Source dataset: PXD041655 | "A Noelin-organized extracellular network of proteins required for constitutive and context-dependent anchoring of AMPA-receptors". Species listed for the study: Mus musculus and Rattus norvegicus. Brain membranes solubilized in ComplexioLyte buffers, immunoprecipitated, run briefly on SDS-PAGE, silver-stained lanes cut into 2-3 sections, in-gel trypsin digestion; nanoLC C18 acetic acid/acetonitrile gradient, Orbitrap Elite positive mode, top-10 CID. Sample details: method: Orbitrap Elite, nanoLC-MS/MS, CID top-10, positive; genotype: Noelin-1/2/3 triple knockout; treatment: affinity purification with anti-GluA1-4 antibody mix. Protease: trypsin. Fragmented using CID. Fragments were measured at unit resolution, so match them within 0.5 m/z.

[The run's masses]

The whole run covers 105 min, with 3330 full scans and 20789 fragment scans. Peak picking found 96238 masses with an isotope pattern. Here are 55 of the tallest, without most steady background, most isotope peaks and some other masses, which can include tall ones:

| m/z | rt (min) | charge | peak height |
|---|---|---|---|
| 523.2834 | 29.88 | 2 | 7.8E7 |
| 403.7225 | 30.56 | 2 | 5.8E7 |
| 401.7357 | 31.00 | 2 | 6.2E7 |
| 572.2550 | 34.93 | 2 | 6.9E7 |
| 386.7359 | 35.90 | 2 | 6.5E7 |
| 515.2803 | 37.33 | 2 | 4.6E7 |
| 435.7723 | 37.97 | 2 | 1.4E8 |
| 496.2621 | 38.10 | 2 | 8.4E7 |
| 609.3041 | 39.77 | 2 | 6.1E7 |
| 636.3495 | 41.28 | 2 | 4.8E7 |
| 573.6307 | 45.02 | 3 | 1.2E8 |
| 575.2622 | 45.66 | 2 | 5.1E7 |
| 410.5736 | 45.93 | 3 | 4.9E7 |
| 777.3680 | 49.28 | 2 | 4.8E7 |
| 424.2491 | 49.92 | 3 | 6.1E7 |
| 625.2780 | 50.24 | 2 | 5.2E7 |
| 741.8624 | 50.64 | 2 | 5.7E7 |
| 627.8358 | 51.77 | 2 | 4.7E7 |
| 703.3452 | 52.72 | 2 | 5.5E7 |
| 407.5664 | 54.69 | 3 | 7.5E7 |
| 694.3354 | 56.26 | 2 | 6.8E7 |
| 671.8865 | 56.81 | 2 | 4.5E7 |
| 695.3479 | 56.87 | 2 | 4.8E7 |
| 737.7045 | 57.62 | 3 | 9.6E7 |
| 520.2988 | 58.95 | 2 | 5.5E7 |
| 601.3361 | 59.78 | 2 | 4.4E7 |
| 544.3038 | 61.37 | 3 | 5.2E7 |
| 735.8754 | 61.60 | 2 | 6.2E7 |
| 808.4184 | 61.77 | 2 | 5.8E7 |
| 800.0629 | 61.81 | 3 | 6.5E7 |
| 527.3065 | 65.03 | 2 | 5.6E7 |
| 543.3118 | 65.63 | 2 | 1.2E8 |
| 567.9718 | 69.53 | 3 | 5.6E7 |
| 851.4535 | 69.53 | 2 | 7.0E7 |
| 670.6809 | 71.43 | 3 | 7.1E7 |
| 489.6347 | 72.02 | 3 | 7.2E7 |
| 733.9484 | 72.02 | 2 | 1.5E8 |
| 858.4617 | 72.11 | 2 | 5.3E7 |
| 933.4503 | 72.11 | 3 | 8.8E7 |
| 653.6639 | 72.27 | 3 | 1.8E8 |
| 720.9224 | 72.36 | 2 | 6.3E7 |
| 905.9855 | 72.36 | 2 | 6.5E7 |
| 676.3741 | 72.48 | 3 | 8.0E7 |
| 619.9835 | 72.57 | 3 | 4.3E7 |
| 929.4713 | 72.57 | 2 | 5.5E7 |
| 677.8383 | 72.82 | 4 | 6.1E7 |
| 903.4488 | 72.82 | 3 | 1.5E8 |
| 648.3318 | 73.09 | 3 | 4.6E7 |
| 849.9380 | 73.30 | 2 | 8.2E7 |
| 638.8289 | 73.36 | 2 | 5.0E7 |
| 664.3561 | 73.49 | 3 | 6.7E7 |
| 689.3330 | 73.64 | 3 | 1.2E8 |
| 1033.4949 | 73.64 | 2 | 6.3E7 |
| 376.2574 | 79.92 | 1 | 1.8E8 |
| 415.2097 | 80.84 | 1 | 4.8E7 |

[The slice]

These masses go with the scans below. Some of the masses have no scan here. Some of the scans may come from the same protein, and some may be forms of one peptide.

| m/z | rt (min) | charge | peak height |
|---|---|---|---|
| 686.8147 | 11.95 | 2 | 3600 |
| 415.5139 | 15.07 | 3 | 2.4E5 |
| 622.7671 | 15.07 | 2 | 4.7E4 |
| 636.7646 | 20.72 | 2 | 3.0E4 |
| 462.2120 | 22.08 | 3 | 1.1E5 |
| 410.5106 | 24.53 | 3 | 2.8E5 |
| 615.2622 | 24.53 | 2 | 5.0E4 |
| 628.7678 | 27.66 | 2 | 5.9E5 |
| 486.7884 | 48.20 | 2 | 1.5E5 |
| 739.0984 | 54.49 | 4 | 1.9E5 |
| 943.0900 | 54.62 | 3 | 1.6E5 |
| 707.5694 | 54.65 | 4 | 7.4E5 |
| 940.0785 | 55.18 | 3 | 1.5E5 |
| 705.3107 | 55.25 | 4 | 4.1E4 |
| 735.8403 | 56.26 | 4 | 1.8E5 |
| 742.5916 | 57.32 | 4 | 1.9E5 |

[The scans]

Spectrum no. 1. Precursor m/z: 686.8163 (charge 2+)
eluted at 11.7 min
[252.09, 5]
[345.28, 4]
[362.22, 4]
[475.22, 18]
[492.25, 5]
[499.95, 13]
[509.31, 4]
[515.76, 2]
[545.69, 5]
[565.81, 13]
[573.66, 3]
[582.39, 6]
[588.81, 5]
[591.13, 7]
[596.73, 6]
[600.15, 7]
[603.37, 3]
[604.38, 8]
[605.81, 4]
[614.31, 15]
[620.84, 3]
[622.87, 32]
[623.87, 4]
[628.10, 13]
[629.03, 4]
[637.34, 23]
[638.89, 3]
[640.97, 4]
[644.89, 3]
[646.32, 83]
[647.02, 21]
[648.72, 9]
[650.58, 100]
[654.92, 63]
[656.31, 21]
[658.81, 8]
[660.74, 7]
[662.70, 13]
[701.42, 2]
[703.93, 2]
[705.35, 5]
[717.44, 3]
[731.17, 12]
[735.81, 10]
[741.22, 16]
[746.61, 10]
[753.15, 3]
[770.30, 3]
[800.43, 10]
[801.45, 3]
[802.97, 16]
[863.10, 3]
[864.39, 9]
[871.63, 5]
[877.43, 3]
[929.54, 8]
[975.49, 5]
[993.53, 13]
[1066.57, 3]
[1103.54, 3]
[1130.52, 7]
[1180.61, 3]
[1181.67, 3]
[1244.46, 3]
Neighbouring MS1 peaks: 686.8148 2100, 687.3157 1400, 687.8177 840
Hits:
1) KNHEM[Oxidation]LEGNER: 0.99
Fragment assignments:
362.22 → b3-H2O+
475.22 → y4+
492.25 → b4-NH3+
509.31 → b4+
565.81 → y9++
604.38 → y5+
622.87 → y10++
656.31 → b5+
717.44 → y6+
864.39 → y7+
975.49 → y8-H2O+
993.53 → y8+
1130.52 → y9+
1180.61 → b10-H2O+
1244.46 → y10+

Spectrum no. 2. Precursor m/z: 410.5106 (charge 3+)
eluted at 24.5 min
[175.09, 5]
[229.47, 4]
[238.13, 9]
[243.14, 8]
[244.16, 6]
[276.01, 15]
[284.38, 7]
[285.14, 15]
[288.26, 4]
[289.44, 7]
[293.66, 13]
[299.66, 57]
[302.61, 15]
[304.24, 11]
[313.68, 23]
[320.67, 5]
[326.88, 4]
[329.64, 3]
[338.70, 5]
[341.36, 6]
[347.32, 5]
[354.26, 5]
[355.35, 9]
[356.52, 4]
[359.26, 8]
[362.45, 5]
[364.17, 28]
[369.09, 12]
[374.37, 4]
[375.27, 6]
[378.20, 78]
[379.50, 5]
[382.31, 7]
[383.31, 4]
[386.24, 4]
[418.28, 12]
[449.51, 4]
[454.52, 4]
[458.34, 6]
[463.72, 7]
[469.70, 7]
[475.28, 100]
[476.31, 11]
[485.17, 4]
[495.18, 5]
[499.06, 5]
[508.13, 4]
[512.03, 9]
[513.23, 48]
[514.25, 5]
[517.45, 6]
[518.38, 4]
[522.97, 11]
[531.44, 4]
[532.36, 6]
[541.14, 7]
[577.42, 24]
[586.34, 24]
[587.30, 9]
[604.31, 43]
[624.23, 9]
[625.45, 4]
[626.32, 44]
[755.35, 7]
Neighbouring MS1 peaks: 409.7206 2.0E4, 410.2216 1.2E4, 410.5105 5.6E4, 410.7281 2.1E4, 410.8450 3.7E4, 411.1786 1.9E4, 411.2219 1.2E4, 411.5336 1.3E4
Against scan 1, the neutral mass is about 143.11 Da lighter. The peaks in common include that scan's y4+ and y5+. Moved by the same mass: that scan's b5+ to 513.23 (b4+ here).
Hits:
1) N[Deamidated]HEMLEGNER: 0.98
Fragment assignments:
175.09 → y1+
238.13 → y4++
293.66 → y5-H2O++
302.61 → y5++
304.24 → y2+
313.68 → b5++
354.26 → a3+
359.26 → y6++
364.17 → b3-H2O+
378.20 → b6++
382.31 → b3+
418.28 → y3+
463.72 → b8++
475.28 → y4+
476.31 → y4+ 13C
495.18 → b4-H2O+
513.23 → b4+
514.25 → b4+ 13C
586.34 → y5-H2O+
587.30 → y5-H2O+ 13C
604.31 → y5+
626.32 → b5+
755.35 → b6+

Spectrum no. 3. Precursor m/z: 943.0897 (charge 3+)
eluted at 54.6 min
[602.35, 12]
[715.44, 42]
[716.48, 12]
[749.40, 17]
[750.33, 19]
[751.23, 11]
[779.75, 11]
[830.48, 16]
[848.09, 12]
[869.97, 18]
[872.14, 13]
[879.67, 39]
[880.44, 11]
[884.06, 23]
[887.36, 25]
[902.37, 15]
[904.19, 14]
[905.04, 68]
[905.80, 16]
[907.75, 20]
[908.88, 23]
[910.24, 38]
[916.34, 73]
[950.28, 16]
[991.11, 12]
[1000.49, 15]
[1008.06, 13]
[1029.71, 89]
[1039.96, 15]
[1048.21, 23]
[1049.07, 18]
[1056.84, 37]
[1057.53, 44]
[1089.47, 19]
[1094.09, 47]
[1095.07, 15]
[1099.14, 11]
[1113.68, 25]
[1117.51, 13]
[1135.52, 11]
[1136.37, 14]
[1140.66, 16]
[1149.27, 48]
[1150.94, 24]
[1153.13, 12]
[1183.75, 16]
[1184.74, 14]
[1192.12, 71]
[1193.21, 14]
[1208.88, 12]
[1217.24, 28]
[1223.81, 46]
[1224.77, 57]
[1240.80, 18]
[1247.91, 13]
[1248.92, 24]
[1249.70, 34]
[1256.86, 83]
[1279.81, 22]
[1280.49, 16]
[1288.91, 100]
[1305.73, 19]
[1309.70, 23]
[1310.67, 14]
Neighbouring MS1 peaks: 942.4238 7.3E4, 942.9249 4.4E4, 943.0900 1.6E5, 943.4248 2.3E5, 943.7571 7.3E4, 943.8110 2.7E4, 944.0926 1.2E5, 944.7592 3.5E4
Hits:
1) NHEM[Oxidation]LEGNERYEGYC[Carbamidomethyl]VDLAAEIAK: 0.99
Fragment assignments:
602.35 → y6+
715.44 → y7+
716.48 → y7+ 13C
830.48 → y8+
869.97 → b14++
879.67 → y15++
1029.71 → y18++
1056.84 → b17++
1089.47 → y10+
1094.09 → y19++
1113.68 → b18++
1149.27 → b19++
1150.94 → y20++
1248.92 → b21++
1288.91 → y22++
1305.73 → b22++
1309.70 → y12+
1310.67 → y12+ 13C

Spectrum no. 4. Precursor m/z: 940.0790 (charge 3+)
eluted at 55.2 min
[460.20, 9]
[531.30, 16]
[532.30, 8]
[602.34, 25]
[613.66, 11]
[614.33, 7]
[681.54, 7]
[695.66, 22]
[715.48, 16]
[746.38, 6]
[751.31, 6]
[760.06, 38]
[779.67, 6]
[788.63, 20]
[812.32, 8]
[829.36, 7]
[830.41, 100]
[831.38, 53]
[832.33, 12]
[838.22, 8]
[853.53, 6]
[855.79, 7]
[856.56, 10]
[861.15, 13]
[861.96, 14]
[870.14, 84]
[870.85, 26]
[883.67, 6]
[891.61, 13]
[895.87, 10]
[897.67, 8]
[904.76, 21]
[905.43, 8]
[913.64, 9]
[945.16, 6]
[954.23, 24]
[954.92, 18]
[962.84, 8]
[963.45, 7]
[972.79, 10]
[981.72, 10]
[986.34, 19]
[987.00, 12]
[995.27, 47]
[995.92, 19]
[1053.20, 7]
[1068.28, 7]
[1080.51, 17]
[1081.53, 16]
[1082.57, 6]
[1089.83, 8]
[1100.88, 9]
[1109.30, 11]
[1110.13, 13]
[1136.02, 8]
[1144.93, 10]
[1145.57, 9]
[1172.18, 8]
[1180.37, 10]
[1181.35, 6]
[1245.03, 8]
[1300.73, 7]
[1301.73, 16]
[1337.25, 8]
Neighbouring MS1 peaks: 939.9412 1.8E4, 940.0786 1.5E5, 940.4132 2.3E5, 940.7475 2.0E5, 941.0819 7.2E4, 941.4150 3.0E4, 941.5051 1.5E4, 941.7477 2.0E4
Compared with scan 3, this peptide measures about 9.03 Da lighter. The peaks in common include scan 3's b14++, y6+ and y8+. Moved by the same mass, divided by the ion's charge: scan 3's b19++ to 1144.93, y10+ to 1080.51, y12+ to 1300.73.
Hits:
1) NHEM[Oxidation]LEGNERYEGYC[Trioxidation]VDLAAEIAK: 0.90
Fragment assignments:
460.20 → y4+
531.30 → y5+
602.34 → y6+
715.48 → y7+ or y13++
760.06 → b12++
788.63 → b13++ or y14-NH3++
830.41 → y8+
831.38 → y8+ 13C
856.56 → y22+++
870.14 → b14++
995.27 → b16++
1080.51 → y10+
1144.93 → b19++
1300.73 → y12+

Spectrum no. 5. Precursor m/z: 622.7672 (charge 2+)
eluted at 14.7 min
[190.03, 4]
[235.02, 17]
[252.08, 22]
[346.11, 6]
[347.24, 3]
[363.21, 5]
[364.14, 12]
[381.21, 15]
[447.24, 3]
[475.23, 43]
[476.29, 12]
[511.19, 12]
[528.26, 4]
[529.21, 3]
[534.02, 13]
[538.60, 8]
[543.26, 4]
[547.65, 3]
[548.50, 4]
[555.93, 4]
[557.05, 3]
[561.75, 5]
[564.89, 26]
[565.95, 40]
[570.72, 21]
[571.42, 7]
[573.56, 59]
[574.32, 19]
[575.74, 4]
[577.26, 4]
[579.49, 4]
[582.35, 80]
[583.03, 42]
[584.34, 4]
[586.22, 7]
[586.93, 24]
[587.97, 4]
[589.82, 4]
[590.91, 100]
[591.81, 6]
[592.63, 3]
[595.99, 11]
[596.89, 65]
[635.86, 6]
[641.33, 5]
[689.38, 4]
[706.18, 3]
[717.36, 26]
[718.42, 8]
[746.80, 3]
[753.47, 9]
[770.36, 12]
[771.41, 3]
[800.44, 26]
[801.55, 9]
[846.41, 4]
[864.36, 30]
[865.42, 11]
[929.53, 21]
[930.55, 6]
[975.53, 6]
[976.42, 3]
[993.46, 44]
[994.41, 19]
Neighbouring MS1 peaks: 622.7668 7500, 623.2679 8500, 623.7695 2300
Compared with scan 1, the neutral mass is about 128.10 Da lighter. The peaks in common include scan 1's y4+, y6+, y7+, y8+ and y9++. Moved by the same mass: scan 1's b4+ to 381.21 (b3+ here), b5+ to 528.26 (b4+ here).
Hits:
1) NHEM[Oxidation]LEGNER: 0.99
Fragment assignments:
235.02 → b2-NH3+
252.08 → b2+
363.21 → b3-H2O+
364.14 → b3-NH3+
381.21 → b3+
475.23 → y4+
476.29 → y4+ 13C
511.19 → b4-NH3+
528.26 → b4+
565.95 → y9++
586.22 → y5-H2O+
641.33 → b5+
717.36 → y6+
718.42 → y6+ 13C
770.36 → b6+
771.41 → b6+ 13C
846.41 → y7-H2O+
864.36 → y7+
865.42 → y7+ 13C
993.46 → y8+
994.41 → y8+ 13C

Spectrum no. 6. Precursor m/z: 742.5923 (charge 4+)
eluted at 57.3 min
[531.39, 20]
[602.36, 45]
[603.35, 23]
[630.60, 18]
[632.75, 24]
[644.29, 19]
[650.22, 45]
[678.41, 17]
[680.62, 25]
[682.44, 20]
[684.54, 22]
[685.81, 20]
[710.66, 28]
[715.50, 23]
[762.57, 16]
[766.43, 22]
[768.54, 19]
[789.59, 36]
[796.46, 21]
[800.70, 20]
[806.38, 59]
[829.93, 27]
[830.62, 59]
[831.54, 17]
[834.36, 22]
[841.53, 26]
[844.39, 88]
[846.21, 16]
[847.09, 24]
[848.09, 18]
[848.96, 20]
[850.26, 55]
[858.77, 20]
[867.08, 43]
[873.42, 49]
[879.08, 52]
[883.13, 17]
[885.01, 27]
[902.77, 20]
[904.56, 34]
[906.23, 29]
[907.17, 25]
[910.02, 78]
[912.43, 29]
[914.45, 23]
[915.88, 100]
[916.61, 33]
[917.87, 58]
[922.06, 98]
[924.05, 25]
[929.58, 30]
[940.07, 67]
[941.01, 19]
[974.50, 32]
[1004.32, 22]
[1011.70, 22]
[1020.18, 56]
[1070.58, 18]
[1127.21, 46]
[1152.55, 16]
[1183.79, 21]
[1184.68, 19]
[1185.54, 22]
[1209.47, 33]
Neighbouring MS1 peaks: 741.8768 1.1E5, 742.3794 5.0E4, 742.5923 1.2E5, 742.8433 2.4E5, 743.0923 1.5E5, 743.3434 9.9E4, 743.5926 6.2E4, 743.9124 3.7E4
Hits:
1) [Formyl]-KNHEMLEGNERYEGYC[Carbamidomethyl]VDLAAEIAK: 0.40
2) K[Formyl]NHEMLEGNERYEGYC[Carbamidomethyl]VDLAAEIAK: 0.30
Fragment assignments, taking the likeliest candidate:
531.39 → y5+
602.36 → y6+
603.35 → y6+ 13C
715.50 → y7+
789.59 → b19+++
829.93 → b13++
830.62 → y8+
831.54 → y8+ 13C
858.77 → b14++
929.58 → y9+
940.07 → b15++
1020.18 → b16++
1127.21 → b18++
1183.79 → b19++

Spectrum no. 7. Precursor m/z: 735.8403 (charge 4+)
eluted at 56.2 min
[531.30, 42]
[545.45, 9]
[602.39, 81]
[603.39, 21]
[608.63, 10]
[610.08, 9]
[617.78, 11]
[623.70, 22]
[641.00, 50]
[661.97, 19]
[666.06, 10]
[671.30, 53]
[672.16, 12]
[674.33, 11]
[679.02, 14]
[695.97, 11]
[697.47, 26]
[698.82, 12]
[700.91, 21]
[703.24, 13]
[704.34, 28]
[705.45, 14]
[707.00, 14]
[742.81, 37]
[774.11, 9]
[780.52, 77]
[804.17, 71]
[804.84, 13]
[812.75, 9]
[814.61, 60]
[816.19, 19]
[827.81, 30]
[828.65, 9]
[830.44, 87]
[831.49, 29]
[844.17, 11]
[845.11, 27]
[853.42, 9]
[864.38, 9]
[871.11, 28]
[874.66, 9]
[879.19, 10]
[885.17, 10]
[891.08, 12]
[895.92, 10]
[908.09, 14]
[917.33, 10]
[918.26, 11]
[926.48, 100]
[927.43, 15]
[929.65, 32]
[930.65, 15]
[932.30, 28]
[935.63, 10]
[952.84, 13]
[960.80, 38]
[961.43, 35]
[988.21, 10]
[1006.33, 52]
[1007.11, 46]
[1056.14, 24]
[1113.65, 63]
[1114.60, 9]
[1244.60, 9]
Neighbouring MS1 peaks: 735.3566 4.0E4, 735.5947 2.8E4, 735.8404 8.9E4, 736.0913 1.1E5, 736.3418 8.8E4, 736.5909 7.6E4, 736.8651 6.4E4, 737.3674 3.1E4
Hits:
1) KN[Deamidated]HEMLEGNERYEGYC[Carbamidomethyl]VDLAAEIAK: 0.50
2) KNHEMLEGN[Deamidated]ERYEGYC[Carbamidomethyl]VDLAAEIAK: 0.35
3) KNHEMLEGNER[Deamidated]YEGYC[Carbamidomethyl]VDLAAEIAK: 0.05
Fragment assignments, taking the likeliest candidate:
531.30 → y5+
545.45 → y10++
602.39 → y6+
603.39 → y6+ 13C
671.30 → b16+++
742.81 → b18+++ or b12-H2O++
780.52 → b19+++
804.17 → b20+++
830.44 → y8+
831.49 → y8+ 13C
845.11 → b14++
926.48 → b15++
929.65 → y9+
930.65 → y9+ 13C
1006.33 → b16++
1056.14 → b17++
1113.65 → b18++

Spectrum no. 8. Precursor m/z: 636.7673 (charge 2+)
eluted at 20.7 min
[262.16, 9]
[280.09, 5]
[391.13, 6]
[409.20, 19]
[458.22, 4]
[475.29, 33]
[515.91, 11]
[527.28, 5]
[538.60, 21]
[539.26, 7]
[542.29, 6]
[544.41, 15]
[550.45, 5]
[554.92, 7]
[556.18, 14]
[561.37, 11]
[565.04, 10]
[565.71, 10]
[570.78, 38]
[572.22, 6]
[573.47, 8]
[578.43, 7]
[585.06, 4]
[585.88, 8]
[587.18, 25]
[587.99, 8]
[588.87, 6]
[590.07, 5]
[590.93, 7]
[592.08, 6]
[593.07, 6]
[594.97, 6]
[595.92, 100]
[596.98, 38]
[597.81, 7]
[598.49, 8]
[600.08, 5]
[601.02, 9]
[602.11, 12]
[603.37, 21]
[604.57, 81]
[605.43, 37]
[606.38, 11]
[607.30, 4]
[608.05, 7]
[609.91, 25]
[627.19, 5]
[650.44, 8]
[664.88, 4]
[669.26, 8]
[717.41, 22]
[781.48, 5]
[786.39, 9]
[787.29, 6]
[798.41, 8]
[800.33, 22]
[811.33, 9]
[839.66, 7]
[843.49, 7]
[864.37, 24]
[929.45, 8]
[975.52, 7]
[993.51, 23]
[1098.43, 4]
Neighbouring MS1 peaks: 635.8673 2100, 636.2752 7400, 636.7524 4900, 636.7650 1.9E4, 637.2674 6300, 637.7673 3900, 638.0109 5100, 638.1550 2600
Relative to scan 5, the neutral mass is about 28.00 Da heavier. Shared peaks include scan 5's y4+, y6+, y7+, y8+ and y9++. Shifted by that mass: that scan's b2+ to 280.09, b3+ to 409.20, b4+ to 556.18, b5+ to 669.26, b6+ to 798.41.
Hits:
1) [Formyl]-NHEM[Oxidation]LEGNER: 0.85
Fragment assignments:
262.16 → b2-H2O+
280.09 → b2+
391.13 → b3-H2O+
409.20 → b3+
458.22 → y4-NH3+
475.29 → y4+
539.26 → b4-NH3+
556.18 → b4+
565.71 → y9++
604.57 → y5+
605.43 → y5+ 13C
669.26 → b5+
717.41 → y6+
798.41 → b6+
864.37 → y7+
975.52 → y8-H2O+
993.51 → y8+
1098.43 → b9+

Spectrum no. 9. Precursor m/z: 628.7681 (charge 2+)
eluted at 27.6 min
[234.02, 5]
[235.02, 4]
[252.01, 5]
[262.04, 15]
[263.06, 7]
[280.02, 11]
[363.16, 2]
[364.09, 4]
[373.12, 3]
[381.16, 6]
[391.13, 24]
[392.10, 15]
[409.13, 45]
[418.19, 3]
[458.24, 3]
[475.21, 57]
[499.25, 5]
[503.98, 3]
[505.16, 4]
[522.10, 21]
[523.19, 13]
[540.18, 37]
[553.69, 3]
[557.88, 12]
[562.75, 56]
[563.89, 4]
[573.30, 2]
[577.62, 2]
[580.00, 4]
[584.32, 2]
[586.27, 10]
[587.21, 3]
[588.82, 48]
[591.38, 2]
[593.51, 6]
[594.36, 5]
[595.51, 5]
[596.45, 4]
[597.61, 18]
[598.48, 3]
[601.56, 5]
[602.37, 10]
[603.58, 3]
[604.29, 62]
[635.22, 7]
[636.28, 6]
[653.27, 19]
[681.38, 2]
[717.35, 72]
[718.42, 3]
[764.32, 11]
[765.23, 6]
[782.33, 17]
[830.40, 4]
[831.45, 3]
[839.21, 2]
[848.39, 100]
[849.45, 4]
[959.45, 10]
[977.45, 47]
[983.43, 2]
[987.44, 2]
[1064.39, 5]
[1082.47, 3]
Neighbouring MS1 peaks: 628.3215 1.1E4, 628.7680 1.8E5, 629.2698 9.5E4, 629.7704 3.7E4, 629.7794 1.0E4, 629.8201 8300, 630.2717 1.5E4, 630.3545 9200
Against scan 8, this peptide measures about 16.00 Da lighter. Shared peaks include scan 8's b2+, b3+, y4+, y5+ and y6+. Moved by the same mass: scan 8's b4+ to 540.18, b5+ to 653.27, b6+ to 782.33, b9+ to 1082.47, y7+ to 848.39.
Hits:
1) [Formyl]-NHEMLEGNER: 0.90
Fragment assignments:
252.01 → a2+
262.04 → b2-H2O+
280.02 → b2+
381.16 → a3+
391.13 → b3-H2O+
409.13 → b3+
418.19 → y3+
458.24 → y4-NH3+
475.21 → y4+
522.10 → b4-H2O+
540.18 → b4+
557.88 → y9++
586.27 → y5-H2O+
604.29 → y5+
635.22 → b5-H2O+
653.27 → b5+
717.35 → y6+
718.42 → y6+ 13C
764.32 → b6-H2O+
782.33 → b6+
830.40 → y7-H2O+
839.21 → b7+
848.39 → y7+
849.45 → y7+ 13C
959.45 → y8-H2O+
977.45 → y8+
1064.39 → b9-H2O+
1082.47 → b9+

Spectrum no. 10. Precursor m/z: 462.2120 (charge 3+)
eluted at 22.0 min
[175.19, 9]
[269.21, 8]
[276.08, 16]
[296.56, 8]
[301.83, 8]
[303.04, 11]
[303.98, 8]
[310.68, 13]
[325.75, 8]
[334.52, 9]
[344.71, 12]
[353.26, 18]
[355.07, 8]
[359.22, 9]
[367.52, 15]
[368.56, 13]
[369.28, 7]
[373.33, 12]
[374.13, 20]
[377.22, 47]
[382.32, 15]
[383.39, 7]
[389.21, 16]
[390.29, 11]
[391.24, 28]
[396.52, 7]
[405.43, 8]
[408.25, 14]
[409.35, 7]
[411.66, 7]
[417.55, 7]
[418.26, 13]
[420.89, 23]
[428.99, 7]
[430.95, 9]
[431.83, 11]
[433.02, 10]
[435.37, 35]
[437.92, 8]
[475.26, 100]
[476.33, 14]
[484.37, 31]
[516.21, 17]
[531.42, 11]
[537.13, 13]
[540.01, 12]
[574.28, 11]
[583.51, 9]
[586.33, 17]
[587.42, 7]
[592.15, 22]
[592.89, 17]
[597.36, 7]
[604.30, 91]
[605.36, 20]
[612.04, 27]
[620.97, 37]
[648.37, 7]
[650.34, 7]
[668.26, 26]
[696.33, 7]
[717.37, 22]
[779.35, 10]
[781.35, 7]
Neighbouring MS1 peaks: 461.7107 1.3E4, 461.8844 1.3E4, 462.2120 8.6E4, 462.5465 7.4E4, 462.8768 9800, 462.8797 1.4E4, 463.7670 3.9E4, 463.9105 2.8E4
Relative to scan 9, this peptide measures about 128.09 Da heavier. Recurring here: scan 9's y3+, y4+, y5+ and y6+. Shifted by that mass: that scan's b2+ to 408.25 (b3+ here), b4+ to 668.26 (b5+ here), b5+ to 781.35 (b6+ here).
Hits:
1) K[Formyl]NHEMLEGNER: 0.60
2) [Formyl]-KNHEMLEGNER: 0.25
Fragment assignments, taking the likeliest candidate:
175.19 → y1+
269.21 → b4++
359.22 → y6++
382.32 → b6-H2O++
391.24 → b6++ or b3-NH3+
408.25 → b3+
418.26 → y3+
475.26 → y4+
476.33 → y4+ 13C
484.37 → b8++
604.30 → y5+
605.36 → y5+ 13C
650.34 → b5-H2O+
668.26 → b5+
717.37 → y6+
781.35 → b6+

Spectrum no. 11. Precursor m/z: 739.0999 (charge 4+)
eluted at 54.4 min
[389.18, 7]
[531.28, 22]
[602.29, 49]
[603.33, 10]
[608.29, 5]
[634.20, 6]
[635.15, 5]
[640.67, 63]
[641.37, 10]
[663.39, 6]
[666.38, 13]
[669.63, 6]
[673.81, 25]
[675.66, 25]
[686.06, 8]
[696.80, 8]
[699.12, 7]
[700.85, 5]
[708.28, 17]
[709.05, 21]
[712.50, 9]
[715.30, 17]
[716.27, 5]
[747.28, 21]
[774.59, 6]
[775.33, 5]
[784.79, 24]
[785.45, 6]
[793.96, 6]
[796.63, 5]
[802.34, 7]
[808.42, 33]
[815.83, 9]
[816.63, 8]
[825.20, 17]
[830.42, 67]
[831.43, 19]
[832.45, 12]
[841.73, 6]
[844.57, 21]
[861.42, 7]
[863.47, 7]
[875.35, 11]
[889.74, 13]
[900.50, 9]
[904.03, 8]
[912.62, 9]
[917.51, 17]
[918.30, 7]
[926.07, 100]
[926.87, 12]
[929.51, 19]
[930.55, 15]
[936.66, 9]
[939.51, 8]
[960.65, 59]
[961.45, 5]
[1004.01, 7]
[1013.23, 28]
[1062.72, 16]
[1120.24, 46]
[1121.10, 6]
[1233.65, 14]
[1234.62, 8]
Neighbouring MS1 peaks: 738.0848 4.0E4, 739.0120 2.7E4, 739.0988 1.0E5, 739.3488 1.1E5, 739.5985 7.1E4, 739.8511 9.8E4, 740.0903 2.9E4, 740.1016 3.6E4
Relative to scan 3, this peptide measures about 126.12 Da heavier. Recurring here: that scan's y6+, y7+ and y8+. Shifted by that mass, divided by the ion's charge: scan 3's b17++ to 1120.24 (b18++ here).
Hits:
1) KNHEMLEGNERYEGYC[Propionamide]VDLAAEIAK: 0.70
Fragment assignments:
531.28 → y5+
602.29 → y6+
603.33 → y6+ 13C
675.66 → b16+++
715.30 → y7+
716.27 → y7+ 13C
747.28 → b18+++
784.79 → b19+++
808.42 → y14++
815.83 → b13++ or y21+++
830.42 → y8+
831.43 → y8+ 13C
844.57 → b14++
875.35 → b22+++
926.07 → b15++
929.51 → y9+
930.55 → y9+ 13C
936.66 → b24+++ or y24-H2O+++
939.51 → b8+
1004.01 → b16-H2O++
1013.23 → b16++
1062.72 → b17++
1120.24 → b18++

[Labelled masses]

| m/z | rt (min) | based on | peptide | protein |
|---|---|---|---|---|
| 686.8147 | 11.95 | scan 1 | KNHEM[Oxidation]LEGNER | Gria2 |
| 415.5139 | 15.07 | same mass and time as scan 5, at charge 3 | NHEM[Oxidation]LEGNER | Gria2 |
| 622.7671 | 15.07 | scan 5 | NHEM[Oxidation]LEGNER | Gria2 |
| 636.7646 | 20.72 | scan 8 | [Formyl]-NHEM[Oxidation]LEGNER | Gria2 |
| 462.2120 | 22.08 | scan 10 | K[Formyl]NHEMLEGNER (site uncertain) | Gria2 |
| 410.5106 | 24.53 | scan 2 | N[Deamidated]HEMLEGNER | Gria2 |
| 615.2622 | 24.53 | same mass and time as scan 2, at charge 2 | N[Deamidated]HEMLEGNER | Gria2 |
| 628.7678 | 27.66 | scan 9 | [Formyl]-NHEMLEGNER | Gria2 |
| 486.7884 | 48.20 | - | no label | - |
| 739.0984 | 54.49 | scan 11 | KNHEMLEGNERYEGYC[Propionamide]VDLAAEIAK (uncertain) | Gria2, if the peptide is right |
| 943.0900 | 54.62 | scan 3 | NHEM[Oxidation]LEGNERYEGYC[Carbamidomethyl]VDLAAEIAK | Gria2 |
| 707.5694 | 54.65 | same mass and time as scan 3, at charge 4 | NHEM[Oxidation]LEGNERYEGYC[Carbamidomethyl]VDLAAEIAK | Gria2 |
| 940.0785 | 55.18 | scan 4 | NHEM[Oxidation]LEGNERYEGYC[Trioxidation]VDLAAEIAK | Gria2 |
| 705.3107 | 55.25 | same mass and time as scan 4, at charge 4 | NHEM[Oxidation]LEGNERYEGYC[Trioxidation]VDLAAEIAK | Gria2 |
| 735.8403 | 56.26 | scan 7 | KN[Deamidated]HEMLEGNERYEGYC[Carbamidomethyl]VDLAAEIAK (site uncertain) | Gria2 |
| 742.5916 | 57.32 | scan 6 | [Formyl]-KNHEMLEGNERYEGYC[Carbamidomethyl]VDLAAEIAK (only a guess) | Gria2, if the peptide is right |

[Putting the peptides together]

- Scans 1, 2, 3, 4, 5, 7, 8, 9 and 10: 4 peptides of Glutamate receptor 2 (Gria2, P23819). These scans cover residues 431-455 of its 883 residues. Scans 6 and 11 may belong here too.